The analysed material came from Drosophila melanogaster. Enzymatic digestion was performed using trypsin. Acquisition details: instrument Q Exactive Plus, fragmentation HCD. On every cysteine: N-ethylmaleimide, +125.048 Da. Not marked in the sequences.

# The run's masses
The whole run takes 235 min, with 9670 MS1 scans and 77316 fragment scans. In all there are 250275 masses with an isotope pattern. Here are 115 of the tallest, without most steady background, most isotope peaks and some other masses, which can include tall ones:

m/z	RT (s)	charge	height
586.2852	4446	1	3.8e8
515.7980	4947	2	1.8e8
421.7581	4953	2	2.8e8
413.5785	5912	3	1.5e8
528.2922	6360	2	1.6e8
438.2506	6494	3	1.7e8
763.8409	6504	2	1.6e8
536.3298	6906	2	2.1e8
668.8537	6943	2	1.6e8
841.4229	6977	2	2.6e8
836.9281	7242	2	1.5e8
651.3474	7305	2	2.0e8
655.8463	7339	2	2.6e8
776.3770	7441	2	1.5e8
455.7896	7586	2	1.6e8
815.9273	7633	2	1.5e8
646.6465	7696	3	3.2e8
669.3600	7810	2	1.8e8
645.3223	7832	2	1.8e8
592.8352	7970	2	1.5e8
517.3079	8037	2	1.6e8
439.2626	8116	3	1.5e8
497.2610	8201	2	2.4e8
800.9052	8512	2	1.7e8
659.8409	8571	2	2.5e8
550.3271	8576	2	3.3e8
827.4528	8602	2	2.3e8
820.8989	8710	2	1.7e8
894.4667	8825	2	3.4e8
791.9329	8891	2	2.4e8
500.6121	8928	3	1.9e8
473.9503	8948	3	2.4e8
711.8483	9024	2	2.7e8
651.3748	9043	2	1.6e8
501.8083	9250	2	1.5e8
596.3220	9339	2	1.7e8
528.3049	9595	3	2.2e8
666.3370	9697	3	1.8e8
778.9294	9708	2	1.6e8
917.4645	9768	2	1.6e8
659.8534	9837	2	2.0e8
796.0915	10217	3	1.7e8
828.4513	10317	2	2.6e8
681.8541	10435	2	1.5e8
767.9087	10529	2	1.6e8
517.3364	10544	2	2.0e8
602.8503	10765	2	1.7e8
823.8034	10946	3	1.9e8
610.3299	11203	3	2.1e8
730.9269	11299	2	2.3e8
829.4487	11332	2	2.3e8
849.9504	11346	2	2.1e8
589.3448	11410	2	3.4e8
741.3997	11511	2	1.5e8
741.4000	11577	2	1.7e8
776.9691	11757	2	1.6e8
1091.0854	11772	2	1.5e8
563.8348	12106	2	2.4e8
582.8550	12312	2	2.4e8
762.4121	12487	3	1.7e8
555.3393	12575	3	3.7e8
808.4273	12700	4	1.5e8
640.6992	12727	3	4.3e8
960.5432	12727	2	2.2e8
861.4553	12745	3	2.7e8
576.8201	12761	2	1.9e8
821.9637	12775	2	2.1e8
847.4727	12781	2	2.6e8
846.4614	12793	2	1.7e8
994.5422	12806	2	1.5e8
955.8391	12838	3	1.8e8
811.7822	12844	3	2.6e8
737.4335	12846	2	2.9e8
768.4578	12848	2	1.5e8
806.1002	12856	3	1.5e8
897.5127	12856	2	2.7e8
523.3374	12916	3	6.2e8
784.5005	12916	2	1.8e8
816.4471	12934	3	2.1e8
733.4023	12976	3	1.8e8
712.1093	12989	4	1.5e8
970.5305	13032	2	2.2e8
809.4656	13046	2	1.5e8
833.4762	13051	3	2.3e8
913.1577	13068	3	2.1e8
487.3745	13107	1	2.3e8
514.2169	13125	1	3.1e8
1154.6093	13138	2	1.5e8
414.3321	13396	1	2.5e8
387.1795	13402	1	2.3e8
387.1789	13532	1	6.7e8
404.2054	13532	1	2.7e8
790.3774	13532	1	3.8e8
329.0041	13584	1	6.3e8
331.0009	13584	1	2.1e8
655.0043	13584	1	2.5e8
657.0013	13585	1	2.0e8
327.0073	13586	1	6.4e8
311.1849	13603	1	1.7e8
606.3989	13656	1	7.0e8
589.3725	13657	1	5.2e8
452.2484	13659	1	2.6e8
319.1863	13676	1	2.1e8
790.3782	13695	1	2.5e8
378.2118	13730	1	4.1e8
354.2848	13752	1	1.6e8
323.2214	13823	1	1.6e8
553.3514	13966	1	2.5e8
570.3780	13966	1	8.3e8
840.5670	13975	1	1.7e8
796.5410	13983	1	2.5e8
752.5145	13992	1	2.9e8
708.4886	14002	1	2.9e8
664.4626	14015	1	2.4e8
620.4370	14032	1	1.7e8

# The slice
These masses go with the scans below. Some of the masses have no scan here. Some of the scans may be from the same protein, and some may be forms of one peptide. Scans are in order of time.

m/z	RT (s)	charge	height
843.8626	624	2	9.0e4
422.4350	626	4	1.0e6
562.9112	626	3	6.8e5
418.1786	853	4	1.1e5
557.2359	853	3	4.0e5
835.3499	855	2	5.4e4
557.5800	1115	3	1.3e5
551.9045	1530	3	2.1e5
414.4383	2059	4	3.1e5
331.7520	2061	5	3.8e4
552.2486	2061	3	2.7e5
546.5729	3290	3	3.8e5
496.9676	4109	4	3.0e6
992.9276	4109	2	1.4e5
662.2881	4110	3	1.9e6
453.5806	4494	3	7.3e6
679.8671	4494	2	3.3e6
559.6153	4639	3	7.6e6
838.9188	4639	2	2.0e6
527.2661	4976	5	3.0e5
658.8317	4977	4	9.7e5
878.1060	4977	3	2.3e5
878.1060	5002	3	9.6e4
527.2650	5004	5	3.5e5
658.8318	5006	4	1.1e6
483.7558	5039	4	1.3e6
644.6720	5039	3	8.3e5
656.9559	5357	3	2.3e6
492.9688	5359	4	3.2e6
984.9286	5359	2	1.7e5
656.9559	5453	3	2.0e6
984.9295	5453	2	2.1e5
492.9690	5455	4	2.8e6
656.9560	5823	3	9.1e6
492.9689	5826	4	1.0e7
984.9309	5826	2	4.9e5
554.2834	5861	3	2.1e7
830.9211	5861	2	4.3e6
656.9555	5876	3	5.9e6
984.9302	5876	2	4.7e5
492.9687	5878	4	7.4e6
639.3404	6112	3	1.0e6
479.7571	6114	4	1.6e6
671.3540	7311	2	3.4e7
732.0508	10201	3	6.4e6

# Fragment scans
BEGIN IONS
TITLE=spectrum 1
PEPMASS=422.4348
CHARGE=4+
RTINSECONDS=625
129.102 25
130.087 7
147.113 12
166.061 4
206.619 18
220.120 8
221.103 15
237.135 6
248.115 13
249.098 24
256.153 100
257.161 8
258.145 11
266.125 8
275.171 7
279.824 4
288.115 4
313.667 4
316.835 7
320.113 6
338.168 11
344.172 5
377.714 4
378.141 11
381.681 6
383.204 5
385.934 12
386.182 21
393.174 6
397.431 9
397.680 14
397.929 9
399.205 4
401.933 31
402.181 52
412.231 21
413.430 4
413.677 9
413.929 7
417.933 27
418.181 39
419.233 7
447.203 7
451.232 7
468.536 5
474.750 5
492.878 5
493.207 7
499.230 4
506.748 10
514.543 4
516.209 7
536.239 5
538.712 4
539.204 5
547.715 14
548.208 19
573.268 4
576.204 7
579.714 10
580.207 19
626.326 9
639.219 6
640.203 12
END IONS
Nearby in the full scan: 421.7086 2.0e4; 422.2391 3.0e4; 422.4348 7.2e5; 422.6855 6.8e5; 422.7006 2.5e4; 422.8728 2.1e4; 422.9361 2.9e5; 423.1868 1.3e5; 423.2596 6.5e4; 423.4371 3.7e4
Peptide call: QHEM[+15.9949]DEM[+15.9949]KDVHQK
Certainty: firm, 99%
Protein: Kinesin heavy chain (Khc, P17210)
Fragment annotation: {"256.153": "y4 2+", "418.181": "prec-NH3 4+", "417.933": "prec-H2O 4+", "129.102": "y1-H2O", "249.098": "b2-NH3", "412.231": "y3", "580.207": "b9-NH3 2+", "206.619": "y3 2+", "248.115": "b2-H2O", "147.113": "y1", "640.203": "b5-NH3", "378.141": "b3-NH3", "258.145": "y2-NH3", "579.714": "b9-H2O 2+", "506.748": "y8-H2O 2+", "626.326": "y5", "257.161": "y2-H2O", "266.125": "b2", "419.233": "y7-CH4SO 2+", "130.087": "y1-NH3", "275.171": "y2", "451.232": "y7 2+", "639.219": "b5-H2O", "320.113": "b5-H2O 2+", "237.135": "int(VH)", "344.172": "y8 3+", "377.714": "y6 2+", "573.268": "y9 2+", "313.667": "y5 2+"}

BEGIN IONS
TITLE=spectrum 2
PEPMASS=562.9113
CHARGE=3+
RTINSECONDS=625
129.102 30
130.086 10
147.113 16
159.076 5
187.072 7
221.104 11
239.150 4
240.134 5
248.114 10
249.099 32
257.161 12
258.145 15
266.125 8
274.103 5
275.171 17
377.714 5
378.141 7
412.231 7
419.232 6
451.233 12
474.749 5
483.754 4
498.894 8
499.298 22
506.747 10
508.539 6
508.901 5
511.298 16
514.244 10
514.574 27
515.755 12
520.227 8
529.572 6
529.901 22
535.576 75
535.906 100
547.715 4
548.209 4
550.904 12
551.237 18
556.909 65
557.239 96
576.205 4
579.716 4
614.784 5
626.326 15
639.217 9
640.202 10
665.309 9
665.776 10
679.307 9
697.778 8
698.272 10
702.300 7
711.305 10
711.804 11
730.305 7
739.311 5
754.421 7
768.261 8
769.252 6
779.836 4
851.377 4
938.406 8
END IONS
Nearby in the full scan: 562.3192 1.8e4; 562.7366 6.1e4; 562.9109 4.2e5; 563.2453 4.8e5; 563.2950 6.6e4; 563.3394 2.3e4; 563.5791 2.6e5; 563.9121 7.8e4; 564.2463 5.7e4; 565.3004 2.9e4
Same neutral mass as scan 1, at another charge and at about the same time. The peaks in common include scan 1's b2, y1, y2, y3, y5, y6 2+ and y7 2+.
Peptide call: QHEM[+15.9949]DEM[+15.9949]KDVHQK
Certainty: firm, 99%
Protein: Kinesin heavy chain (Khc, P17210)
Fragment annotation: {"557.239": "prec-NH3 3+", "556.909": "prec-H2O 3+", "249.099": "b2-NH3", "129.102": "y1-H2O", "275.171": "y2", "147.113": "y1", "511.298": "y4", "626.326": "y5", "258.145": "y2-NH3", "515.755": "y8 2+", "257.161": "y2-H2O", "451.233": "y7 2+", "711.804": "y11 2+ 13C", "698.272": "b11-NH3 2+", "640.202": "b5-NH3", "130.086": "y1-NH3", "711.305": "y11 2+", "248.114": "b2-H2O", "506.747": "y8-H2O 2+", "639.217": "b5-H2O", "679.307": "y11-CH4SO 2+", "697.778": "b11-H2O 2+", "520.227": "y12 3+", "768.261": "b6-H2O", "266.125": "b2", "378.141": "b3-NH3", "702.300": "y11-H2O 2+", "754.421": "y6", "412.231": "y3", "419.232": "y7-CH4SO 2+", "769.252": "b6-NH3", "377.714": "y6 2+", "779.836": "y12 2+", "483.754": "y8-CH4SO 2+", "579.716": "b9-H2O 2+"}

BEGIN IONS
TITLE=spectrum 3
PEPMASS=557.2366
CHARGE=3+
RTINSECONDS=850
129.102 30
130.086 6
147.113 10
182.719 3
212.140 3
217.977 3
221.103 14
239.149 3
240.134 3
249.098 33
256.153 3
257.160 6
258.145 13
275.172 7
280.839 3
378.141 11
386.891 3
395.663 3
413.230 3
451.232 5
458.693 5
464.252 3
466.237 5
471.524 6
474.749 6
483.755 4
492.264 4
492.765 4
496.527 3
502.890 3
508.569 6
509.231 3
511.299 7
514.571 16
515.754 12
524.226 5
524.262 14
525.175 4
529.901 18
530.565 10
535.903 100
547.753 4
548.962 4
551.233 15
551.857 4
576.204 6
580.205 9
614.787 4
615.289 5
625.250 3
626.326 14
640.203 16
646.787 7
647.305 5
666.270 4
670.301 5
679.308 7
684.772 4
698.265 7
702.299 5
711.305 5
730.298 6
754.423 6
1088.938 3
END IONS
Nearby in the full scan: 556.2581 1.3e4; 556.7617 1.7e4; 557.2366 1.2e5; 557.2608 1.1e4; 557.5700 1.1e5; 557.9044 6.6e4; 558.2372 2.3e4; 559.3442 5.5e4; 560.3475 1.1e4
Compared with scan 1, this peptide measures about 17.02 Da lighter. Recurring here: that scan's y1, y2, y4 2+, y5 and y7 2+. Moved by the same mass: that scan's b2 to 249.098.
Peptide call: [-17.0265]-QHEM[+15.9949]DEM[+15.9949]KDVHQK
Certainty: firm, 99%
Protein: Kinesin heavy chain (Khc, P17210)
Fragment annotation: {"535.903": "prec-CH4SO 3+", "249.098": "b2", "129.102": "y1-H2O", "640.203": "b5", "551.233": "prec-H2O 3+", "626.326": "y5", "221.103": "a2", "258.145": "y2-NH3", "515.754": "y8 2+", "378.141": "b3", "147.113": "y1", "580.205": "b9 2+", "679.308": "y11-CH4SO 2+", "698.265": "b11 2+", "646.787": "y10 2+", "511.299": "y4", "275.172": "y2", "130.086": "y1-NH3", "754.423": "y6", "257.160": "y2-H2O", "576.204": "b5-CH4SO", "451.232": "y7 2+", "711.305": "y11 2+", "702.299": "y11-H2O 2+", "615.289": "y10-CH4SO 2+ 13C", "614.787": "y10-CH4SO 2+", "525.175": "b4", "483.755": "y8-CH4SO 2+", "256.153": "y4 2+"}

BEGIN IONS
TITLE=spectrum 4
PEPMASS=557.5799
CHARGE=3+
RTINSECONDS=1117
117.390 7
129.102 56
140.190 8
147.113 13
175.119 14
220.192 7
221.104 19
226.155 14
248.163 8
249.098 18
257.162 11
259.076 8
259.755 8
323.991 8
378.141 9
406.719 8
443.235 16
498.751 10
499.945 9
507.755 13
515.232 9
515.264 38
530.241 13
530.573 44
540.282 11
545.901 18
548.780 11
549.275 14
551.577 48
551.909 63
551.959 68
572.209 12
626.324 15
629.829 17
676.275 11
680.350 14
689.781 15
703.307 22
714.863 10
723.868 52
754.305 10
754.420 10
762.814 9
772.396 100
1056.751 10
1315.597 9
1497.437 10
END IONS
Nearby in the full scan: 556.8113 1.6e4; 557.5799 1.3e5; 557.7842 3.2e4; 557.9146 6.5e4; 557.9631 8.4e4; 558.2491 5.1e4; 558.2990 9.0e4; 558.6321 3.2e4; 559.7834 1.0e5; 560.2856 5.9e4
Compared with scan 1, this peptide measures about 15.99 Da lighter. The peaks in common include scan 1's y1 and y5. Moved by the same mass, divided by the ion's charge: scan 1's y7 2+ to 443.235.
Peptide call: QHEM[+15.9949]DEMKDVHQK
Certainty: firm, 98%
Protein: Kinesin heavy chain (Khc, P17210)
Fragment annotation: {"551.909": "prec-NH3 3+", "129.102": "y1-H2O", "551.577": "prec-H2O 3+", "703.307": "y11 2+", "249.098": "b2-NH3", "443.235": "y7 2+", "689.781": "b11-H2O 2+", "626.324": "y5", "507.755": "y8 2+", "147.113": "y1", "572.209": "b9-NH3 2+", "257.162": "y2-H2O", "754.305": "b12-NH3 2+", "754.420": "y6", "498.751": "y8-H2O 2+", "762.814": "b12 2+", "378.141": "b3-NH3"}

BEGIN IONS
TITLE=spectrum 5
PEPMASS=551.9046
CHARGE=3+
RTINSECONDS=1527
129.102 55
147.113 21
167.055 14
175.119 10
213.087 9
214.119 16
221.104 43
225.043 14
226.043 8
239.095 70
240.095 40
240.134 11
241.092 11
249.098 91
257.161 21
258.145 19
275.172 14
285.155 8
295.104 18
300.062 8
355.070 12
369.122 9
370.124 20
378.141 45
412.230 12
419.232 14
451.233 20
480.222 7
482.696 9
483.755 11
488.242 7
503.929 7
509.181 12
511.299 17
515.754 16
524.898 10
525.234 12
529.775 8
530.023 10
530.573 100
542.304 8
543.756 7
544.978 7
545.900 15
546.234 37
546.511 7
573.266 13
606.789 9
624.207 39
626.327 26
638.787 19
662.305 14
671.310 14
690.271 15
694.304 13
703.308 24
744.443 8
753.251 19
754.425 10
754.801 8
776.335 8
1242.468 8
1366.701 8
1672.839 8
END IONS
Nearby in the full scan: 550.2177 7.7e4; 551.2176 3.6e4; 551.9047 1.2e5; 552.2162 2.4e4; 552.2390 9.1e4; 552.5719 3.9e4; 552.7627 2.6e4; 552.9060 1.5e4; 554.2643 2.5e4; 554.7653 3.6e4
Against scan 3, this peptide measures about 16.00 Da lighter. Shared peaks include that scan's b3, y1, y2, y4, y5, y6, y7 2+ and y8 2+. Moved by the same mass, divided by the ion's charge: that scan's b4 to 509.181, b5 to 624.207, b11 2+ to 690.271, y10 2+ to 638.787, y11 2+ to 703.308.
Peptide call: [-17.0265]-QHEMDEM[+15.9949]KDVHQK
Certainty: firm, 99%
Protein: Kinesin heavy chain (Khc, P17210)
Fragment annotation: {"530.573": "prec-CH4SO 3+", "249.098": "b2", "129.102": "y1-H2O", "378.141": "b3", "221.104": "a2", "624.207": "b5", "546.234": "prec-NH3 3+", "626.327": "y5", "703.308": "y11 2+", "147.113": "y1", "257.161": "y2-H2O", "451.233": "y7 2+", "753.251": "b6", "258.145": "y2-NH3", "638.787": "y10 2+", "511.299": "y4", "515.754": "y8 2+", "545.900": "prec-H2O 3+", "690.271": "b11 2+", "275.172": "y2", "671.310": "y11-CH4SO 2+", "419.232": "y7-CH4SO 2+", "694.304": "y11-H2O 2+", "573.266": "y9 2+", "412.230": "y3", "509.181": "b4", "483.755": "y8-CH4SO 2+", "754.425": "y6", "606.789": "y10-CH4SO 2+", "1242.468": "b10", "480.222": "int(DVHQ)"}

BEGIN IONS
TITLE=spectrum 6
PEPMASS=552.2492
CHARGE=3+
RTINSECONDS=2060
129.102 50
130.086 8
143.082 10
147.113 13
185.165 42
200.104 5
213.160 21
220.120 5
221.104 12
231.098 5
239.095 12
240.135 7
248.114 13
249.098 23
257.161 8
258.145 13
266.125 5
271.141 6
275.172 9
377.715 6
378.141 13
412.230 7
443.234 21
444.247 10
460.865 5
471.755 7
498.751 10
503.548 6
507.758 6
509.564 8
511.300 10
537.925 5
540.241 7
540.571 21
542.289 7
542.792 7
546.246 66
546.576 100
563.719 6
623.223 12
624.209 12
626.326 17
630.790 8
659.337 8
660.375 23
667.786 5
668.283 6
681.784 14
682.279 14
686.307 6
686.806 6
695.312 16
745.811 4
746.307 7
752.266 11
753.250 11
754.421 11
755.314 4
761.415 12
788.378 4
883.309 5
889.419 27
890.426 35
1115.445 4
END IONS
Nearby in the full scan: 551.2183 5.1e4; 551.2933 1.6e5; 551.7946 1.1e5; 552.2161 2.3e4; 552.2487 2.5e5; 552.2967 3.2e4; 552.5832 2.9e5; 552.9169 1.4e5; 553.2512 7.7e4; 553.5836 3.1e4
Compared with scan 4, the neutral mass is about 15.99 Da lighter. Shared peaks include scan 4's y1, y5, y6, y7 2+ and y8 2+. Shifted by that mass, divided by the ion's charge: that scan's y11 2+ to 695.312.
Peptide call: QHEMDEMKDVHQK
Certainty: firm, 99%
Protein: Kinesin heavy chain (Khc, P17210)
Fragment annotation: {"546.576": "prec-NH3 3+", "546.246": "prec-H2O 3+", "129.102": "y1-H2O", "249.098": "b2-NH3", "443.234": "y7 2+", "626.326": "y5", "695.312": "y11 2+", "682.279": "b11-NH3 2+", "681.784": "b11-H2O 2+", "147.113": "y1", "378.141": "b3-NH3", "258.145": "y2-NH3", "248.114": "b2-H2O", "624.209": "b5-NH3", "623.223": "b5-H2O", "753.250": "b6-NH3", "754.421": "y6", "752.266": "b6-H2O", "498.751": "y8-H2O 2+", "511.300": "y4", "275.172": "y2", "130.086": "y1-NH3", "257.161": "y2-H2O", "630.790": "y10 2+", "509.564": "y12 3+", "412.230": "y3", "746.307": "b12-NH3 2+", "686.806": "y11-H2O 2+ 13C", "686.307": "y11-H2O 2+", "377.715": "y6 2+", "563.719": "b9-H2O 2+", "507.758": "y8 2+", "883.309": "b7-H2O", "266.125": "b2", "745.811": "b12-H2O 2+"}

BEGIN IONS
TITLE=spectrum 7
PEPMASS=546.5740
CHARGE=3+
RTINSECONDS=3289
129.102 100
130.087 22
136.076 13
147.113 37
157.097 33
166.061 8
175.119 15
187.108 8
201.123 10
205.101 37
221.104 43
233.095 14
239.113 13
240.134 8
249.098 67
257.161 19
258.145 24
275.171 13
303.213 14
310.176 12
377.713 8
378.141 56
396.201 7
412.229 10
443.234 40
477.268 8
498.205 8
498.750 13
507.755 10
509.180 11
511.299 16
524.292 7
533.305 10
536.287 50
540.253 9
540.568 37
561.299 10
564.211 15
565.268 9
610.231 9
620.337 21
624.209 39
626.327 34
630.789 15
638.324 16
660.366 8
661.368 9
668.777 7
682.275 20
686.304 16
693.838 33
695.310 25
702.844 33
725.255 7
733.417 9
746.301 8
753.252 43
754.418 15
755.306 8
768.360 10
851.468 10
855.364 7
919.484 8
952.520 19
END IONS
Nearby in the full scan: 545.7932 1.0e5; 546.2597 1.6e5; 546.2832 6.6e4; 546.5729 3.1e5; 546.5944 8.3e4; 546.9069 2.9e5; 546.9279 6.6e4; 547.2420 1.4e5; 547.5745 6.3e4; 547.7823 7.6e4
Against scan 5, this peptide measures about 15.99 Da lighter. Shared peaks include scan 5's b5, b6, y1, y2, y3, y4, y5 and y6. Shifted by that mass, divided by the ion's charge: that scan's b11 2+ to 682.275, y7 2+ to 443.234, y8 2+ to 507.755, y9 2+ to 565.268, y10 2+ to 630.789.
Peptide call: [-17.0265]-QHEMDEMKDVHQK
Certainty: firm, 99%
Protein: Kinesin heavy chain (Khc, P17210)
Fragment annotation: {"129.102": "y1-H2O", "249.098": "b2", "378.141": "b3", "221.104": "a2", "753.252": "b6", "443.234": "y7 2+", "624.209": "b5", "147.113": "y1", "540.568": "prec-H2O 3+", "626.327": "y5", "695.310": "y11 2+", "258.145": "y2-NH3", "130.087": "y1-NH3", "682.275": "b11 2+", "257.161": "y2-H2O", "686.304": "y11-H2O 2+", "511.299": "y4", "754.418": "y6", "630.789": "y10 2+", "564.211": "b9 2+", "275.171": "y2", "498.750": "y8-H2O 2+", "509.180": "b4", "412.229": "y3", "507.755": "y8 2+", "565.268": "y9 2+", "377.713": "y6 2+", "746.301": "b12 2+", "725.255": "a6"}

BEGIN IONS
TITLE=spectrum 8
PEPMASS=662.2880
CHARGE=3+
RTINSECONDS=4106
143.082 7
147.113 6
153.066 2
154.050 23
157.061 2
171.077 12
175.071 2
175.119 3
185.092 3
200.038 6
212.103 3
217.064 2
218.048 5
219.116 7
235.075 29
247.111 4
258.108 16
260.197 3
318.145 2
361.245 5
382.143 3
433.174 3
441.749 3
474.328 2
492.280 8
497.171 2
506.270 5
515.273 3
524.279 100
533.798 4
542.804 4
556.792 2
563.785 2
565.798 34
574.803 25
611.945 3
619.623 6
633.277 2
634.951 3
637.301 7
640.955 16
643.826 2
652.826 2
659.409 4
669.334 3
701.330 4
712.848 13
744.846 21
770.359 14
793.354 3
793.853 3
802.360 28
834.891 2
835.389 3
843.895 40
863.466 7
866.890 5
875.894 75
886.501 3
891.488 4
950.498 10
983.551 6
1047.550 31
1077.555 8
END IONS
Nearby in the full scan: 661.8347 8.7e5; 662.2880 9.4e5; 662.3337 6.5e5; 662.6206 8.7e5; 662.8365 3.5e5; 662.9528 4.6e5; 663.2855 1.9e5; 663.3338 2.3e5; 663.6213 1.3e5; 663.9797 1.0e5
Peptide call: SM[+15.9949]FDSQM[+15.9949]DELREAHTR
Certainty: firm, 99%
Protein: Kinesin heavy chain (Khc, P17210)
Fragment annotation: {"875.894": "y14 2+", "843.895": "y14-CH4SO 2+", "235.075": "b2", "802.360": "y13 2+", "744.846": "y12 2+", "640.955": "prec-CH4SO 3+", "770.359": "y13-CH4SO 2+", "712.848": "y12-CH4SO 2+", "171.077": "b2-CH4SO", "637.301": "y10 2+", "506.270": "y8 2+", "866.890": "y14-H2O 2+", "701.330": "y11 2+", "175.119": "y1", "793.853": "y13-NH3 2+", "441.749": "y7 2+", "382.143": "b3", "433.174": "b4-CH4SO", "793.354": "y13-H2O 2+", "669.334": "y11-CH4SO 2+", "633.277": "y15 3+", "318.145": "b3-CH4SO", "497.171": "b4", "217.064": "b2-H2O", "563.785": "y9 2+"}
Probable co-eluting peptide: SSTPSGM[+15.9949]GQLTIK, charge 2, m/z 661.83; its peaks: y1 147.113, b2 175.071, y2 260.197, y3 361.245, y4 474.328, y6 659.409, y8 863.466, y9 950.498, y10 1047.550

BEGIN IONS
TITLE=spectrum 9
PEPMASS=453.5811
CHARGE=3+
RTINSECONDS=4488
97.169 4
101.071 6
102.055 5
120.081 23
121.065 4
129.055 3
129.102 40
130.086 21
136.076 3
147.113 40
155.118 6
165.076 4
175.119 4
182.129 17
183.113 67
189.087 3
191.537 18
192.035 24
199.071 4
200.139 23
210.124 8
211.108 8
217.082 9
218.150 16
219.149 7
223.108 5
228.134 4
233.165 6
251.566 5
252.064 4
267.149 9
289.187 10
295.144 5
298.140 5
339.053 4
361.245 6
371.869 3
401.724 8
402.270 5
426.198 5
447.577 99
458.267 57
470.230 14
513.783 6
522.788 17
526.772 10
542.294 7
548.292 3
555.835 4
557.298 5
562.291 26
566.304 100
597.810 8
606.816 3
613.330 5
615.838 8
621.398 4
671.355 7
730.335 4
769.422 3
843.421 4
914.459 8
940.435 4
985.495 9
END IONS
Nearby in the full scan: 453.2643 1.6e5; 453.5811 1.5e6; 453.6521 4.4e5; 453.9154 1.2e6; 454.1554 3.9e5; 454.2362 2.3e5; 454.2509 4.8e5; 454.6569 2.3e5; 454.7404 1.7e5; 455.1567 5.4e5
Peptide call: QVSELRDEIAAK
Certainty: firm, 99%
Protein: Kinesin heavy chain (Khc, P17210)
Fragment annotation: {"566.304": "y10 2+", "447.577": "prec-H2O 3+", "458.267": "y8 2+", "129.102": "y1-H2O", "147.113": "y1", "562.291": "b10-H2O 2+", "200.139": "a2", "130.086": "y1-NH3", "522.788": "y9 2+", "218.150": "y2", "470.230": "b8-H2O 2+", "526.772": "b9-H2O 2+", "289.187": "y3", "217.082": "int(SE)", "597.810": "b11-H2O 2+", "401.724": "y7 2+", "615.838": "y11 2+", "210.124": "b2-H2O", "211.108": "b2-NH3", "513.783": "y9-H2O 2+", "101.071": "a1", "426.198": "b4-H2O", "298.140": "b3-NH3", "102.055": "imm. E", "557.298": "b5", "402.270": "y4", "940.435": "b8-NH3", "199.071": "int(SE-H2O)", "228.134": "b2", "606.816": "b11 2+", "189.087": "int(SE-CO)"}

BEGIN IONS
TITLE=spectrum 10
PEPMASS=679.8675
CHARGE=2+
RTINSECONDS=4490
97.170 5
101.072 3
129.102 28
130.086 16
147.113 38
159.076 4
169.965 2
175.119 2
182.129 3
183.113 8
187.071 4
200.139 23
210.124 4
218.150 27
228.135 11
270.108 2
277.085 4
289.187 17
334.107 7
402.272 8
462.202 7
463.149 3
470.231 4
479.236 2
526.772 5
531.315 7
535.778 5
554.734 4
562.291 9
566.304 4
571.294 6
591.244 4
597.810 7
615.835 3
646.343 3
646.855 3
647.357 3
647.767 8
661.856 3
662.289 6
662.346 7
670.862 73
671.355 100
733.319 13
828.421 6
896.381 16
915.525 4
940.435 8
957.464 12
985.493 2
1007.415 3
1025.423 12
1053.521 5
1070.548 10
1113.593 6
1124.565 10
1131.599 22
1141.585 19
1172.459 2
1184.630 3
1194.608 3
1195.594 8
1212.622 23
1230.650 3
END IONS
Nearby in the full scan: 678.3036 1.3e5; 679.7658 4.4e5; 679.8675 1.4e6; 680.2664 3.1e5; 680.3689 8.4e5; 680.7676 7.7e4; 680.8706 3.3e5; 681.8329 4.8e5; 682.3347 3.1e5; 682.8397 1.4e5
The same neutral mass as scan 9, at another charge and at about the same time. Recurring here: that scan's b2, y1, y2, y3, y4, y10 2+ and y11 2+.
Peptide call: QVSELRDEIAAK
Certainty: firm, 98%
Protein: Kinesin heavy chain (Khc, P17210)
Fragment annotation: {"671.355": "prec-NH3 2+", "670.862": "prec-H2O 2+", "147.113": "y1", "129.102": "y1-H2O", "218.150": "y2", "1212.622": "b11", "200.139": "a2", "1131.599": "y10", "1141.585": "b10", "289.187": "y3", "130.086": "y1-NH3", "957.464": "b8", "228.135": "b2", "1070.548": "b9", "1124.565": "b10-NH3", "562.291": "b10-H2O 2+", "940.435": "b8-NH3", "1195.594": "b11-NH3", "402.272": "y4", "597.810": "b11-H2O 2+", "531.315": "y5", "828.421": "b7", "1113.593": "y10-H2O", "571.294": "b10 2+", "526.772": "b9-H2O 2+", "535.778": "b9 2+", "1053.521": "b9-NH3", "915.525": "y8", "210.124": "b2-H2O", "566.304": "y10 2+", "470.231": "b8-H2O 2+", "1194.608": "b11-H2O", "101.072": "a1", "615.835": "y11 2+", "1184.630": "a11", "646.343": "y6", "479.236": "b8 2+"}
Probable co-eluting peptide: DAM[+15.9949]EYAAESCK, charge 2, m/z 679.77; its peaks: b2 187.071, b3 334.107, y3 462.202, b4 463.149, y4 591.244, y6 733.319, y7 896.381, y8 1025.423, y9 1172.459

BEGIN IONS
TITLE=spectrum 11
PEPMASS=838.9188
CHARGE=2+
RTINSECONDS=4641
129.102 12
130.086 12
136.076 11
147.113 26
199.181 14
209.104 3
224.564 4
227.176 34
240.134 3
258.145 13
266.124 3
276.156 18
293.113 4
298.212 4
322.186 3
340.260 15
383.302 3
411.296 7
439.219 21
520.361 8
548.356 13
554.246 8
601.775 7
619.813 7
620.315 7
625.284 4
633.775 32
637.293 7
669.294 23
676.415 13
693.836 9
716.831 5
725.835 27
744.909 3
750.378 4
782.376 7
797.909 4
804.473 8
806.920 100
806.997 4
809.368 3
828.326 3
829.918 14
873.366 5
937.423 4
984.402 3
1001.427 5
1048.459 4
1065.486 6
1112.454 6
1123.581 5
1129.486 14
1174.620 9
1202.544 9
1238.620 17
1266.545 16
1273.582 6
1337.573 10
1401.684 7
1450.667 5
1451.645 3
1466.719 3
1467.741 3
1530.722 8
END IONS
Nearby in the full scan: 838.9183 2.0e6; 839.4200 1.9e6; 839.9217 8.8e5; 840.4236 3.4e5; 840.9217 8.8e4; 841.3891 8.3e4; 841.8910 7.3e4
Peptide call: LLLAHQQM[+15.9949]TADYEK
Certainty: firm, 99%
Protein: Kinesin heavy chain (Khc, P17210)
Fragment annotation: {"806.920": "prec-CH4SO 2+", "227.176": "b2", "633.775": "y10 2+", "725.835": "y12 2+", "147.113": "y1", "669.294": "y11 2+", "439.219": "y3", "276.156": "y2", "1238.620": "b11", "1266.545": "y10", "340.260": "b3", "199.181": "a2", "1129.486": "y9", "829.918": "prec-H2O 2+", "676.415": "b6", "258.145": "y2-H2O", "548.356": "b5", "129.102": "y1-H2O", "130.086": "y1-NH3", "136.076": "imm. Y", "1337.573": "y11", "693.836": "y12-CH4SO 2+", "1202.544": "y10-CH4SO", "1174.620": "b11-CH4SO", "520.361": "a5", "804.473": "b7", "1530.722": "b13", "554.246": "y4", "782.376": "y13 2+", "620.315": "b11 2+ 13C", "1401.684": "b12", "601.775": "y10-CH4SO 2+", "619.813": "b11 2+", "637.293": "y11-CH4SO 2+", "411.296": "b4", "1065.486": "y9-CH4SO", "1273.582": "y11-CH4SO", "1112.454": "y9-NH3", "1001.427": "y8", "1450.667": "y12", "873.366": "y7", "716.831": "y12-H2O 2+", "750.378": "y13-CH4SO 2+", "298.212": "int(LLA)", "625.284": "y5", "293.113": "int(YE)", "937.423": "y8-CH4SO", "809.368": "y7-CH4SO", "266.124": "int(HQ)", "984.402": "y8-NH3", "209.104": "int(AH)", "1466.719": "b13-CH4SO", "322.186": "int(LAH)", "383.302": "a4"}

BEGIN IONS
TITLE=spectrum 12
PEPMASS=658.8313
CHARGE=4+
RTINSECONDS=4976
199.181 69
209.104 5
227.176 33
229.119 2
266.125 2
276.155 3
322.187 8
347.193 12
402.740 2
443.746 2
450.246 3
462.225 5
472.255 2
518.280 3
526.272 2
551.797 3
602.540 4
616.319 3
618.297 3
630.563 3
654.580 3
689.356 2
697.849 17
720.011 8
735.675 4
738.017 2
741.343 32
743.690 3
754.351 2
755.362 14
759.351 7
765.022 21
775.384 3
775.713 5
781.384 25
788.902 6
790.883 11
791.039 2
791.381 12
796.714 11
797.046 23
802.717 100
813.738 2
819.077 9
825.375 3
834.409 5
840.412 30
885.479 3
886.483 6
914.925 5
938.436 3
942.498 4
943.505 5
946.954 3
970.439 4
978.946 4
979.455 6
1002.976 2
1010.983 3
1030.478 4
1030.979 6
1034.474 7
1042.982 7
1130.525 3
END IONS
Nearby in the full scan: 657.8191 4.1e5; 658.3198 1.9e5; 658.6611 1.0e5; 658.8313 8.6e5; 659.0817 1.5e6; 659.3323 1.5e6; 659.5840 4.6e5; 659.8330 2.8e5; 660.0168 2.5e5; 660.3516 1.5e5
Peptide call: LLLAHQQM[+15.9949]TADYEKVRQEDAEK
Certainty: firm, 99%
Protein: Kinesin heavy chain (Khc, P17210)
Fragment annotation: {"802.717": "y20 3+", "199.181": "a2", "227.176": "b2", "741.343": "y18 3+", "840.412": "y21 3+", "765.022": "y19 3+", "697.849": "y11 2+", "755.362": "y12 2+", "791.381": "y13 2+ 13C", "347.193": "y3", "790.883": "y13 2+", "322.187": "int(LAH)", "1042.982": "y17 2+", "1034.474": "y17-NH3 2+", "979.455": "y16 2+ 13C", "914.925": "y15 2+", "462.225": "y4", "209.104": "int(AH)", "970.439": "y16-NH3 2+", "978.946": "y16 2+", "450.246": "int(LAHQ)", "654.580": "prec-NH3 4+", "1010.983": "y17-CH4SO 2+", "630.563": "y21 4+", "616.319": "y10 2+", "551.797": "y9 2+", "946.954": "y16-CH4SO 2+", "276.155": "y2", "266.125": "int(HQ)", "402.740": "b7 2+"}

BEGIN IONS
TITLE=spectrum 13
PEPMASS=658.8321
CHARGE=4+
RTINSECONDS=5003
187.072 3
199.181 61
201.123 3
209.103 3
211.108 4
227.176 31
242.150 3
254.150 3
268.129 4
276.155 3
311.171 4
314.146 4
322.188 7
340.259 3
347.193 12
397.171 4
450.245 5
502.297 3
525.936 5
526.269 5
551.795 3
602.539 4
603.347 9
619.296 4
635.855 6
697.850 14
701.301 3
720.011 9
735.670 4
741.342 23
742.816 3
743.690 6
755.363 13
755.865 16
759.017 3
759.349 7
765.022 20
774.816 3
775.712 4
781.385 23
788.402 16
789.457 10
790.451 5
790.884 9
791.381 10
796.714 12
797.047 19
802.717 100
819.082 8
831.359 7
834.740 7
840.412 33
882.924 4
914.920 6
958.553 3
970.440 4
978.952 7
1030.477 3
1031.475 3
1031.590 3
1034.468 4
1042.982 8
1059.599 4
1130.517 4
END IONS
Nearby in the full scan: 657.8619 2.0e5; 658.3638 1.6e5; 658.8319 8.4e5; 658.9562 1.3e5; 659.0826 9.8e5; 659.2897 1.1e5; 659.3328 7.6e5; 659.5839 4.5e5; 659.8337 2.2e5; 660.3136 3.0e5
The same precursor as scan 12 and at about the same time. The peaks in common include that scan's y13 2+, y15 2+, y16 2+, y17 2+, y18 3+, y19 3+, y20 3+ and y21 3+.
Peptide call: LLLAHQQM[+15.9949]TADYEKVRQEDAEK
Certainty: firm, 99%
Protein: Kinesin heavy chain (Khc, P17210)
Fragment annotation: {"802.717": "y20 3+", "199.181": "a2", "840.412": "y21 3+", "227.176": "b2", "741.342": "y18 3+", "765.022": "y19 3+", "755.865": "y12 2+ 13C", "697.850": "y11 2+", "755.363": "y12 2+", "347.193": "y3", "791.381": "y13 2+ 13C", "790.884": "y13 2+", "1042.982": "y17 2+", "978.952": "y16 2+", "322.188": "int(LAH)", "914.920": "y15 2+", "450.245": "int(LAHQ)", "882.924": "y15-CH4SO 2+", "1059.599": "b10-CH4SO", "970.440": "y16-NH3 2+", "1034.468": "y17-NH3 2+", "209.103": "int(AH)", "551.795": "y9 2+", "340.259": "b3", "187.072": "int(AD)", "276.155": "y2"}

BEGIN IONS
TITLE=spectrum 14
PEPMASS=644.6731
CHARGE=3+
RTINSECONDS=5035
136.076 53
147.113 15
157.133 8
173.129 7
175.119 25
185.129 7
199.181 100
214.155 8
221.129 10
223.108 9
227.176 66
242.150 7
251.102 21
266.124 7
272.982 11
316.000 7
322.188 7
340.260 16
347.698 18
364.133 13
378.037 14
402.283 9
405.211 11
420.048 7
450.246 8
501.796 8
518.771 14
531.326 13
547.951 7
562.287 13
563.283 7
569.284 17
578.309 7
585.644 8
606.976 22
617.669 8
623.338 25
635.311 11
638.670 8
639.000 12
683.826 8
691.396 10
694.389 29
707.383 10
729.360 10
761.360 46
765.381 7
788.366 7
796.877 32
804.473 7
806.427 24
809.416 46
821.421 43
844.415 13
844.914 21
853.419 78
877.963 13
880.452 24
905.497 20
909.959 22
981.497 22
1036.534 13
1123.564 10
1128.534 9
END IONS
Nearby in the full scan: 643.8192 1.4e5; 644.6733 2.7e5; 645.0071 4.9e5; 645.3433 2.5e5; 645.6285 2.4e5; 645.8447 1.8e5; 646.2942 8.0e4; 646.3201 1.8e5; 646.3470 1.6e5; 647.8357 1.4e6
Compared with scan 11, this peptide measures about 255.17 Da heavier. The peaks in common include scan 11's b2, b3 and b7. Shifted by that mass: that scan's y1 to 402.283 (y3 here), y2 to 531.326 (y4 here), y3 to 694.389 (y5 here), y4 to 809.416 (y6 here), y5 to 880.452 (y7 here).
Peptide call: LLLAHQQM[+15.9949]TADYEKVR
Certainty: firm, 99%
Protein: Kinesin heavy chain (Khc, P17210)
Fragment annotation: {"199.181": "a2", "853.419": "y14 2+", "227.176": "b2", "136.076": "imm. Y", "809.416": "y6", "761.360": "y12 2+", "821.421": "y14-CH4SO 2+", "796.877": "y13 2+", "694.389": "y5", "623.338": "prec-CH4SO 3+", "175.119": "y1", "880.452": "y7", "909.959": "y15 2+", "981.497": "y8", "606.976": "y15 3+", "844.914": "y14-NH3 2+", "347.698": "y5 2+", "569.284": "y14 3+", "340.260": "b3", "844.415": "y14-H2O 2+", "531.326": "y4", "877.963": "y15-CH4SO 2+", "639.000": "prec-NH3 3+", "405.211": "y6 2+", "729.360": "y12-CH4SO 2+", "1128.534": "y9", "402.283": "y3", "157.133": "int(LA-CO)", "638.670": "prec-H2O 3+", "450.246": "int(LAHQ)", "683.826": "y11-H2O 2+", "804.473": "b7", "788.366": "y13-NH3 2+", "185.129": "int(LA)", "322.188": "int(LAH)", "266.124": "int(HQ)"}

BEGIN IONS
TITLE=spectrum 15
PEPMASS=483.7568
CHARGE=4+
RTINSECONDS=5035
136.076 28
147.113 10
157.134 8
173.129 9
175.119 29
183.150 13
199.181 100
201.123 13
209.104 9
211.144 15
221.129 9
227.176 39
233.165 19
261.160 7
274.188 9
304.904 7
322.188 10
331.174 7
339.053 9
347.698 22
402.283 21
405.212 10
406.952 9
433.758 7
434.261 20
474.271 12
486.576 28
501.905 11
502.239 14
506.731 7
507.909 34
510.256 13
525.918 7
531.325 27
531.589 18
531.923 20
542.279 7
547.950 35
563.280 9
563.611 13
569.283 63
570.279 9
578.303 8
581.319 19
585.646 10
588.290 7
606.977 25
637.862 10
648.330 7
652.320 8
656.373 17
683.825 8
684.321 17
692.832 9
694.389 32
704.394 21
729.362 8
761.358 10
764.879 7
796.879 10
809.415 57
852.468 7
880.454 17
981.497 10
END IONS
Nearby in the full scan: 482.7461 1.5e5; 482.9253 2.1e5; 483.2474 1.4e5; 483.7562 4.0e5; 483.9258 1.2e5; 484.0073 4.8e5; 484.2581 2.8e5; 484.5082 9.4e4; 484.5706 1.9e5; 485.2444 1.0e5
The same neutral mass as scan 14, in a different charge state and at about the same time. Recurring here: that scan's y6, y6 2+, y7, y8, y12 2+, y13 2+, y14 3+ and y15 3+.
Peptide call: LLLAHQQM[+15.9949]TADYEKVR
Certainty: firm, 99%
Protein: Kinesin heavy chain (Khc, P17210)
Fragment annotation: {"199.181": "a2", "569.283": "y14 3+", "809.415": "y6", "227.176": "b2", "507.909": "y12 3+", "694.389": "y5", "175.119": "y1", "136.076": "imm. Y", "531.325": "y4", "606.977": "y15 3+", "347.698": "y5 2+", "402.283": "y3", "531.923": "y13 3+ 13C", "531.589": "y13 3+", "684.321": "y11-NH3 2+", "880.454": "y7", "981.497": "y8", "761.358": "y12 2+", "322.188": "int(LAH)", "796.879": "y13 2+", "405.212": "y6 2+", "209.104": "int(AH)", "692.832": "y11 2+", "274.188": "y2", "683.825": "y11-H2O 2+", "729.362": "y12-CH4SO 2+", "764.879": "y13-CH4SO 2+"}

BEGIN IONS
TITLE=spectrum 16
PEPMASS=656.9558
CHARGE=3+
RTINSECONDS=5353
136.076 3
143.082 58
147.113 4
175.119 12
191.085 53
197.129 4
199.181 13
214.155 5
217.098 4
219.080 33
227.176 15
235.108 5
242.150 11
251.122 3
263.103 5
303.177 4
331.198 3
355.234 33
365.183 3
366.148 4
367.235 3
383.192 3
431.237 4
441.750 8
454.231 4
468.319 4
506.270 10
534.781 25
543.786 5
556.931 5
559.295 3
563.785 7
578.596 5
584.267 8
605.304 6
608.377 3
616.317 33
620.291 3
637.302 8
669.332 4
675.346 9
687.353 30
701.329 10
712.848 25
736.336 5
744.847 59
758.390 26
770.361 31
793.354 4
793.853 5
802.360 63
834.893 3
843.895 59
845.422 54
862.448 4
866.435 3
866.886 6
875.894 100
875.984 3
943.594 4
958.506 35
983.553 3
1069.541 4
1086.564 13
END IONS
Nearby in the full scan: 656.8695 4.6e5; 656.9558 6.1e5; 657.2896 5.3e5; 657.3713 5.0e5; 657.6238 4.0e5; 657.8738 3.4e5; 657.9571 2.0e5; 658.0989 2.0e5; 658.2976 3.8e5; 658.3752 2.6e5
Against scan 8, this peptide measures about 16.00 Da lighter. Shared peaks include scan 8's y7 2+, y8 2+, y9 2+, y10 2+, y11 2+, y12 2+, y13 2+ and y14 2+. Shifted by that mass: scan 8's b2 to 219.080, b3 to 366.148.
Peptide call: SMFDSQM[+15.9949]DELREAHTR
Certainty: firm, 99%
Protein: Kinesin heavy chain (Khc, P17210)
Fragment annotation: {"875.894": "y14 2+", "802.360": "y13 2+", "744.847": "y12 2+", "843.895": "y14-CH4SO 2+", "191.085": "a2", "219.080": "b2", "770.361": "y13-CH4SO 2+", "712.848": "y12-CH4SO 2+", "175.119": "y1", "701.329": "y11 2+", "506.270": "y8 2+", "637.302": "y10 2+", "584.267": "y14 3+", "441.750": "y7 2+", "563.785": "y9 2+", "866.886": "y14-H2O 2+", "605.304": "y10-CH4SO 2+", "793.853": "y13-NH3 2+", "736.336": "y12-NH3 2+", "793.354": "y13-H2O 2+", "669.332": "y11-CH4SO 2+", "366.148": "b3"}
Probable co-eluting peptide: LLQLSAAGQQQR, charge 2, m/z 656.87; its peaks: b2 227.176, y2 303.177, b3 355.234, y3 431.237, b4 468.319, y4 559.295, y5 616.317, y6 687.353, y7 758.390, y8 845.422, y9 958.506, y10 1086.564

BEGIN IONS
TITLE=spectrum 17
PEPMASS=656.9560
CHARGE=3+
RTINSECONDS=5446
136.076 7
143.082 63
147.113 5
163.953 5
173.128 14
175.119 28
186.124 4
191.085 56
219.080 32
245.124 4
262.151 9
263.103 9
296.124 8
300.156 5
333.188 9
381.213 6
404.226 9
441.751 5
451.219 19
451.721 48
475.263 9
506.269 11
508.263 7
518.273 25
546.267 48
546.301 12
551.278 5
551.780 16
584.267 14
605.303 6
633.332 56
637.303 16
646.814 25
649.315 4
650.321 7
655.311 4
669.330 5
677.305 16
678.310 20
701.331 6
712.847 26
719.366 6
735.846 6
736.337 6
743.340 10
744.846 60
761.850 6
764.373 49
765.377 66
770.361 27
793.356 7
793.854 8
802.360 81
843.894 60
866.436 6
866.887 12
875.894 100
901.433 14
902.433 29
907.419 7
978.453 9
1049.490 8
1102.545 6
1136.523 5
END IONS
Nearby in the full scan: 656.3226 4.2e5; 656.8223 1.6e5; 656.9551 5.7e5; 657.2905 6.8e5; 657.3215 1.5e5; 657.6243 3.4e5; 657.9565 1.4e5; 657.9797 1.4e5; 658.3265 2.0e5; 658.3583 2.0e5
Same precursor as scan 16, but 2 min later. Recurring here: that scan's y7 2+, y8 2+, y10 2+, y11 2+, y12 2+, y13 2+, y14 2+ and y14 3+.
Peptide call: SMFDSQM[+15.9949]DELREAHTR
Certainty: firm, 99%
Protein: Kinesin heavy chain (Khc, P17210)
Fragment annotation: {"875.894": "y14 2+", "802.360": "y13 2+", "744.846": "y12 2+", "843.894": "y14-CH4SO 2+", "191.085": "a2", "219.080": "b2", "175.119": "y1", "770.361": "y13-CH4SO 2+", "712.847": "y12-CH4SO 2+", "637.303": "y10 2+", "584.267": "y14 3+", "866.887": "y14-H2O 2+", "506.269": "y8 2+", "793.854": "y13-NH3 2+", "793.356": "y13-H2O 2+", "701.331": "y11 2+", "736.337": "y12-NH3 2+", "605.303": "y10-CH4SO 2+", "735.846": "y12-H2O 2+", "441.751": "y7 2+", "669.330": "y11-CH4SO 2+"}

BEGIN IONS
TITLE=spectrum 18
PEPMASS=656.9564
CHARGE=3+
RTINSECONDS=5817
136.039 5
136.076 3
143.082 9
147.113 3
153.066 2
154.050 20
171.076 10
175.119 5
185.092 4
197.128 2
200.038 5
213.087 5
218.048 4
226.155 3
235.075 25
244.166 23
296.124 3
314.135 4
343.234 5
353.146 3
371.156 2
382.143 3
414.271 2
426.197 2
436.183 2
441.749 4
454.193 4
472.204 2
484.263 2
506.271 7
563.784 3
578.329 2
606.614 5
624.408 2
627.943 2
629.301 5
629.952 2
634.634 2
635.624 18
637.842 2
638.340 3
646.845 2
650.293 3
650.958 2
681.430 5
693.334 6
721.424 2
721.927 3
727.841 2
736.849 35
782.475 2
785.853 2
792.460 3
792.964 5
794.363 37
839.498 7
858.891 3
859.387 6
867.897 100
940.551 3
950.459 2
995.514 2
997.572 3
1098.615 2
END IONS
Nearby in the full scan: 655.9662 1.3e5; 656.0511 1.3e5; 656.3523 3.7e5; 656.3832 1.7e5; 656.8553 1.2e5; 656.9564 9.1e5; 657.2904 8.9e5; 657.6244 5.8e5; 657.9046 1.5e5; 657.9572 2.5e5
The same precursor as scan 17, but 6 min later. A modification may sit on another residue here, which would move the fragments between the two sites. Shared peaks include scan 17's y1, y7 2+ and y8 2+.
Peptide call: SM[+15.9949]FDSQMDELREAHTR
Certainty: firm, 99%
Protein: Kinesin heavy chain (Khc, P17210)
Fragment annotation: {"867.897": "y14 2+", "794.363": "y13 2+", "736.849": "y12 2+", "235.075": "b2", "635.624": "prec-CH4SO 3+", "171.076": "b2-CH4SO", "506.271": "y8 2+", "859.387": "y14-NH3 2+", "693.334": "y11 2+", "629.301": "y10 2+", "175.119": "y1", "441.749": "y7 2+", "858.891": "y14-H2O 2+", "563.784": "y9 2+", "382.143": "b3", "785.853": "y13-NH3 2+", "627.943": "y15 3+", "727.841": "y12-H2O 2+", "484.263": "y4", "650.958": "prec-H2O 3+"}

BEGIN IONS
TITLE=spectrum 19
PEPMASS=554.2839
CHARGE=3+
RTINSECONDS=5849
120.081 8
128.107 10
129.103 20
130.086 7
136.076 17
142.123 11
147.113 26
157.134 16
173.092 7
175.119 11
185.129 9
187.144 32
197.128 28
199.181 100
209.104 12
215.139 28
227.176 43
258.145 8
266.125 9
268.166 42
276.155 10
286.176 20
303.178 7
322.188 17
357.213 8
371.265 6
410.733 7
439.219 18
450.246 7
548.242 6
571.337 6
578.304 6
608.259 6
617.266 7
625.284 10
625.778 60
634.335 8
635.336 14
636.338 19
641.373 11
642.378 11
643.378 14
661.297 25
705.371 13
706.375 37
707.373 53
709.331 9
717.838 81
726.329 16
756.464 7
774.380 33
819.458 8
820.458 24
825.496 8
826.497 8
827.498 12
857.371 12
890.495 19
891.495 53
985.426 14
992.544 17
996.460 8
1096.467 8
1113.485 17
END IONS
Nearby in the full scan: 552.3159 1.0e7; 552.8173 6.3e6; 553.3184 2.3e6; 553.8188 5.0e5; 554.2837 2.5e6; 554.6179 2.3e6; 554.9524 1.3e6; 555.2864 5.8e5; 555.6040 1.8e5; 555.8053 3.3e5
Relative to scan 11, the neutral mass is about 15.99 Da lighter. The peaks in common include that scan's b2, y1, y2, y3 and y5. Moved by the same mass, divided by the ion's charge: that scan's y7 to 857.371, y8 to 985.426, y9 to 1113.485, y10 2+ to 625.778, y11 2+ to 661.297.
Peptide call: LLLAHQQMTADYEK
Certainty: firm, 99%
Protein: Kinesin heavy chain (Khc, P17210)
Fragment annotation: {"199.181": "a2", "717.838": "y12 2+", "625.778": "y10 2+", "227.176": "b2", "774.380": "y13 2+", "147.113": "y1", "661.297": "y11 2+", "129.103": "y1-H2O", "439.219": "y3", "136.076": "imm. Y", "1113.485": "y9", "322.188": "int(LAH)", "157.134": "int(LA-CO)", "726.329": "y6", "985.426": "y8", "209.104": "int(AH)", "857.371": "y7", "625.284": "y5", "276.155": "y2", "185.129": "int(LA)", "266.125": "int(HQ)", "709.331": "y12-NH3 2+", "1096.467": "y9-NH3", "258.145": "y2-H2O", "450.246": "int(LAHQ)", "173.092": "int(TA)", "130.086": "y1-NH3", "617.266": "y10-NH3 2+", "548.242": "y9-H2O 2+", "608.259": "y5-NH3"}

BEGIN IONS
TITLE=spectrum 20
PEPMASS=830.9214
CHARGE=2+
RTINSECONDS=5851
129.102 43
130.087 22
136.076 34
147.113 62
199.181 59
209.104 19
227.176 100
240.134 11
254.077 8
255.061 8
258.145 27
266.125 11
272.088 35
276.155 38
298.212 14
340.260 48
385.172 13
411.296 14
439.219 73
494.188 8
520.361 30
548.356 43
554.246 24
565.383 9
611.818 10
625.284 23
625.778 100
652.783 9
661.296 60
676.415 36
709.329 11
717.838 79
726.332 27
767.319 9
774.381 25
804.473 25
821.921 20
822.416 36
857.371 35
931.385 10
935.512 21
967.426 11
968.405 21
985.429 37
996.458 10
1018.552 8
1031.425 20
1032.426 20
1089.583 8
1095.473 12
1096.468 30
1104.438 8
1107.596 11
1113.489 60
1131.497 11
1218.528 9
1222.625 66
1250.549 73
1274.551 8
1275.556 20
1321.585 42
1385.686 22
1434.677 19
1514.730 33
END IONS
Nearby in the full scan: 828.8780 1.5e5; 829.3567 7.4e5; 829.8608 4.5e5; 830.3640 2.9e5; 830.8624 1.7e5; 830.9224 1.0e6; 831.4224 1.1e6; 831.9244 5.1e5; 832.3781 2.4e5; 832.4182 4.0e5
The same neutral mass as scan 19, in a different charge state and at about the same time. The peaks in common include that scan's y6, y7, y8, y9, y10 2+, y11 2+, y12 2+ and y13 2+.
Peptide call: LLLAHQQMTADYEK
Certainty: firm, 99%
Protein: Kinesin heavy chain (Khc, P17210)
Fragment annotation: {"625.778": "y10 2+", "227.176": "b2", "717.838": "y12 2+", "1250.549": "y10", "439.219": "y3", "1222.625": "b11", "147.113": "y1", "1113.489": "y9", "661.296": "y11 2+", "199.181": "a2", "340.260": "b3", "129.102": "y1-H2O", "548.356": "b5", "1321.585": "y11", "276.155": "y2", "985.429": "y8", "676.415": "b6", "822.416": "prec-NH3 2+", "857.371": "y7", "136.076": "imm. Y", "1514.730": "b13", "520.361": "a5", "1096.468": "y9-NH3", "726.332": "y6", "258.145": "y2-H2O", "774.381": "y13 2+", "804.473": "b7", "554.246": "y4", "625.284": "y5", "130.087": "y1-NH3", "1385.686": "b12", "935.512": "b8", "968.405": "y8-NH3", "821.921": "prec-H2O 2+", "1434.677": "y12", "209.104": "int(AH)", "298.212": "int(LLA)", "411.296": "b4", "1095.473": "y9-H2O", "266.125": "int(HQ)", "967.426": "y8-H2O", "709.329": "y12-NH3 2+", "1107.596": "b10", "611.818": "b11 2+", "652.783": "y11-NH3 2+", "1018.552": "b9-H2O", "1089.583": "b10-H2O"}

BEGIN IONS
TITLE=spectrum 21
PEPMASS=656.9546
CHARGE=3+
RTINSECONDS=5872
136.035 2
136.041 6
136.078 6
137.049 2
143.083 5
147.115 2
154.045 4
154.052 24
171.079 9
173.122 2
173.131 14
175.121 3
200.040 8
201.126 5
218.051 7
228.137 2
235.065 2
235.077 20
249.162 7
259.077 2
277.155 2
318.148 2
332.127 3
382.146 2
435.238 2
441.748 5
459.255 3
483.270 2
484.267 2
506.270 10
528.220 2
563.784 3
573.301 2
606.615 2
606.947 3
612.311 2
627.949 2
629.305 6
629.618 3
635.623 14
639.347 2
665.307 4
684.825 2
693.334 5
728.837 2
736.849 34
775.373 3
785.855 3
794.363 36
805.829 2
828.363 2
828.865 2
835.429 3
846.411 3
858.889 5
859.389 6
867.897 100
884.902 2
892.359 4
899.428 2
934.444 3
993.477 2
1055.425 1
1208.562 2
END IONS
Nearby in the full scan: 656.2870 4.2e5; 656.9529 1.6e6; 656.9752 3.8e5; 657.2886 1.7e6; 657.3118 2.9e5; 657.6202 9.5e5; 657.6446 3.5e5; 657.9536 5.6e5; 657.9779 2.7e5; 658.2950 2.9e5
The same precursor as scan 16, but 9 min later. A modification may sit on another residue here, which would move the fragments between the two sites. Shared peaks include that scan's y1, y7 2+, y8 2+ and y9 2+.
Peptide call: SM[+15.9949]FDSQMDELREAHTR
Certainty: firm, 99%
Protein: Kinesin heavy chain (Khc, P17210)
Fragment annotation: {"867.897": "y14 2+", "794.363": "y13 2+", "736.849": "y12 2+", "235.077": "b2", "635.623": "prec-CH4SO 3+", "506.270": "y8 2+", "859.389": "y14-NH3 2+", "629.305": "y10 2+", "441.748": "y7 2+", "693.334": "y11 2+", "858.889": "y14-H2O 2+", "563.784": "y9 2+", "175.121": "y1", "785.855": "y13-NH3 2+", "382.146": "b3", "627.949": "y15 3+", "484.267": "y4", "684.825": "y11-NH3 2+", "318.148": "b3-CH4SO"}

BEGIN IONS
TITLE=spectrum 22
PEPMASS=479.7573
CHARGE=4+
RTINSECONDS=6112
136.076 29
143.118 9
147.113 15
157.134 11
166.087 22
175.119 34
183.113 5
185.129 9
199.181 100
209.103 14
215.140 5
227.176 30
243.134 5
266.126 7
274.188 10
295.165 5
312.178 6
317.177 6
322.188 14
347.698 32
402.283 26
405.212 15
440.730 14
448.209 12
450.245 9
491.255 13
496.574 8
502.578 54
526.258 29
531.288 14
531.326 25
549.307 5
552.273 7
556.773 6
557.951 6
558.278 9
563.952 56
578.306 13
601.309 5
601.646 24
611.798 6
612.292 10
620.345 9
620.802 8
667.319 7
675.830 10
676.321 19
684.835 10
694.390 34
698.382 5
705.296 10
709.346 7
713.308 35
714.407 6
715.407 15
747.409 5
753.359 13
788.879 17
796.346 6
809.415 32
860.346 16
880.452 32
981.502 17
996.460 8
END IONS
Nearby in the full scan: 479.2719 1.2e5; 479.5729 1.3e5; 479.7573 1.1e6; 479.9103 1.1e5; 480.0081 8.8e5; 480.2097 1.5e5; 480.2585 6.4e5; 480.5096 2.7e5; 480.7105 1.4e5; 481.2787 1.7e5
Against scan 14, the neutral mass is about 16.00 Da lighter. Recurring here: that scan's y3, y4, y5, y5 2+, y6, y6 2+, y7 and y8. Moved by the same mass, divided by the ion's charge: scan 14's y12 2+ to 753.359, y13 2+ to 788.879, y14 3+ to 563.952, y15 3+ to 601.646.
Peptide call: LLLAHQQMTADYEKVR
Certainty: firm, 99%
Protein: Kinesin heavy chain (Khc, P17210)
Fragment annotation: {"199.181": "a2", "563.952": "y14 3+", "502.578": "y12 3+", "694.390": "y5", "175.119": "y1", "809.415": "y6", "347.698": "y5 2+", "880.452": "y7", "227.176": "b2", "526.258": "y13 3+", "136.076": "imm. Y", "402.283": "y3", "531.326": "y4", "601.646": "y15 3+", "676.321": "y11-NH3 2+", "981.502": "y8", "788.879": "y13 2+", "405.212": "y6 2+", "322.188": "int(LAH)", "440.730": "y7 2+", "209.103": "int(AH)", "491.255": "y8 2+", "753.359": "y12 2+", "157.134": "int(LA-CO)", "612.292": "y10-NH3 2+", "675.830": "y11-H2O 2+", "274.188": "y2", "684.835": "y11 2+", "185.129": "int(LA)", "450.245": "int(LAHQ)", "620.802": "y10 2+", "266.126": "int(HQ)", "611.798": "y10-H2O 2+", "556.773": "y9 2+"}

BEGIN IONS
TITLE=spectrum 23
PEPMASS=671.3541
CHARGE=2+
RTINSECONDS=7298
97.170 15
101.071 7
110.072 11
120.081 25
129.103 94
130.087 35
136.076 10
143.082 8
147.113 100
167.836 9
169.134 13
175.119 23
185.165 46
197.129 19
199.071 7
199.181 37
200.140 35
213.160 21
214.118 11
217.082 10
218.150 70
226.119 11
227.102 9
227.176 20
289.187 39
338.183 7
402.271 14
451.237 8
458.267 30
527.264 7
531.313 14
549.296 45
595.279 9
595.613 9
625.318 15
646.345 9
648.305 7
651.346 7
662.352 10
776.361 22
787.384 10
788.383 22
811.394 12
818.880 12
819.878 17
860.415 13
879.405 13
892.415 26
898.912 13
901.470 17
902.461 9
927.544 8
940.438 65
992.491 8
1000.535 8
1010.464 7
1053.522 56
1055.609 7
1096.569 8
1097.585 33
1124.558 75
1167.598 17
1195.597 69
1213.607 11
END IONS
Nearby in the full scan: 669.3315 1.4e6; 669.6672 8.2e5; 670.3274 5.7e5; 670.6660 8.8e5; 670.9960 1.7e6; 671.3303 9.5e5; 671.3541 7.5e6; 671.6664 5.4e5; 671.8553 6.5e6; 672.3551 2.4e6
Compared with scan 10, this peptide measures about 17.03 Da lighter. The peaks in common include that scan's y1, y2, y3, y4, y5 and y6. Moved by the same mass, divided by the ion's charge: scan 10's b7 to 811.394, b8 to 940.438, b9 to 1053.522, b9 2+ to 527.264, b10 to 1124.558.
Peptide call: [-17.0265]-QVSELRDEIAAK
Certainty: good, 95%
Protein: Kinesin heavy chain (Khc, P17210)
Fragment annotation: {"147.113": "y1", "129.103": "y1-H2O", "1124.558": "b10", "218.150": "y2", "1195.597": "b11", "940.438": "b8", "1053.522": "b9", "289.187": "y3", "130.087": "y1-NH3", "200.140": "y2-H2O", "458.267": "y8 2+", "1167.598": "a11", "402.271": "y4", "531.313": "y5", "811.394": "b7", "217.082": "int(SE)", "662.352": "prec-H2O 2+", "646.345": "y6", "1096.569": "a10", "143.082": "int(AA)", "101.071": "imm. Q", "199.071": "int(SE-H2O)", "527.264": "b9 2+"}

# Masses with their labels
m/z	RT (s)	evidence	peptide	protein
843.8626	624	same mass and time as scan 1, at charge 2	QHEM[+15.9949]DEM[+15.9949]KDVHQK	Khc
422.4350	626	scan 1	QHEM[+15.9949]DEM[+15.9949]KDVHQK	Khc
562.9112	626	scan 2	QHEM[+15.9949]DEM[+15.9949]KDVHQK	Khc
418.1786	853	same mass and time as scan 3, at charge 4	[-17.0265]-QHEM[+15.9949]DEM[+15.9949]KDVHQK	Khc
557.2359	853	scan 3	[-17.0265]-QHEM[+15.9949]DEM[+15.9949]KDVHQK	Khc
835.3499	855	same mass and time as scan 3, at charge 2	[-17.0265]-QHEM[+15.9949]DEM[+15.9949]KDVHQK	Khc
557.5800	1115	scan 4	QHEM[+15.9949]DEMKDVHQK	Khc
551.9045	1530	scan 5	[-17.0265]-QHEMDEM[+15.9949]KDVHQK	Khc
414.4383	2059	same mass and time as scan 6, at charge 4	QHEMDEMKDVHQK	Khc
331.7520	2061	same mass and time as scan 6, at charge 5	QHEMDEMKDVHQK	Khc
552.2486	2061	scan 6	QHEMDEMKDVHQK	Khc
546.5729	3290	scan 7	[-17.0265]-QHEMDEMKDVHQK	Khc
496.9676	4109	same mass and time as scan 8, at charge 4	SM[+15.9949]FDSQM[+15.9949]DELREAHTR	Khc
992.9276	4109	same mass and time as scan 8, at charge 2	SM[+15.9949]FDSQM[+15.9949]DELREAHTR	Khc
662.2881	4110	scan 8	SM[+15.9949]FDSQM[+15.9949]DELREAHTR	Khc
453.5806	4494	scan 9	QVSELRDEIAAK	Khc
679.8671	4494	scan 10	QVSELRDEIAAK	Khc
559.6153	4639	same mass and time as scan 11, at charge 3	LLLAHQQM[+15.9949]TADYEK	Khc
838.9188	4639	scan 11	LLLAHQQM[+15.9949]TADYEK	Khc
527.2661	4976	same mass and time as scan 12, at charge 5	LLLAHQQM[+15.9949]TADYEKVRQEDAEK	Khc
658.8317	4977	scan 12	LLLAHQQM[+15.9949]TADYEKVRQEDAEK	Khc
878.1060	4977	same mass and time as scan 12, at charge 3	LLLAHQQM[+15.9949]TADYEKVRQEDAEK	Khc
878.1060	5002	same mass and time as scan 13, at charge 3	LLLAHQQM[+15.9949]TADYEKVRQEDAEK	Khc
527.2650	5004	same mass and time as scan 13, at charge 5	LLLAHQQM[+15.9949]TADYEKVRQEDAEK	Khc
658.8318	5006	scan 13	LLLAHQQM[+15.9949]TADYEKVRQEDAEK	Khc
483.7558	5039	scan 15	LLLAHQQM[+15.9949]TADYEKVR	Khc
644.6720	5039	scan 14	LLLAHQQM[+15.9949]TADYEKVR	Khc
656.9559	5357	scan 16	SMFDSQM[+15.9949]DELREAHTR	Khc
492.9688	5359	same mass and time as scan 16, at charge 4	SMFDSQM[+15.9949]DELREAHTR	Khc
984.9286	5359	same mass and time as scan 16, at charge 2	SMFDSQM[+15.9949]DELREAHTR	Khc
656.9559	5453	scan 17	SMFDSQM[+15.9949]DELREAHTR	Khc
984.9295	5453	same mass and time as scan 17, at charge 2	SMFDSQM[+15.9949]DELREAHTR	Khc
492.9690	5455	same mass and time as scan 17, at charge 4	SMFDSQM[+15.9949]DELREAHTR	Khc
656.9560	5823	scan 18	SM[+15.9949]FDSQMDELREAHTR	Khc
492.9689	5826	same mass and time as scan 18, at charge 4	SM[+15.9949]FDSQMDELREAHTR	Khc
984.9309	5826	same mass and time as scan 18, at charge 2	SM[+15.9949]FDSQMDELREAHTR	Khc
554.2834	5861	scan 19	LLLAHQQMTADYEK	Khc
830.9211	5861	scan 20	LLLAHQQMTADYEK	Khc
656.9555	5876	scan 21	SM[+15.9949]FDSQMDELREAHTR	Khc
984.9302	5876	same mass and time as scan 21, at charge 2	SM[+15.9949]FDSQMDELREAHTR	Khc
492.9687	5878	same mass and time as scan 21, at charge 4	SM[+15.9949]FDSQMDELREAHTR	Khc
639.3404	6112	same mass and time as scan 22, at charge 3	LLLAHQQMTADYEKVR	Khc
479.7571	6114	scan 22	LLLAHQQMTADYEKVR	Khc
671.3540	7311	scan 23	[-17.0265]-QVSELRDEIAAK	Khc
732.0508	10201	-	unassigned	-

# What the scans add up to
- Scans 1, 2, 3, 4, 5, 6, 7, 8, 9, 10, 11, 12, 13, 14, 15, 16, 17, 18, 19, 20, 21, 22 and 23: 6 peptides of Kinesin heavy chain (Khc, P17210). These scans cover residues 720-782 of its 975 residues.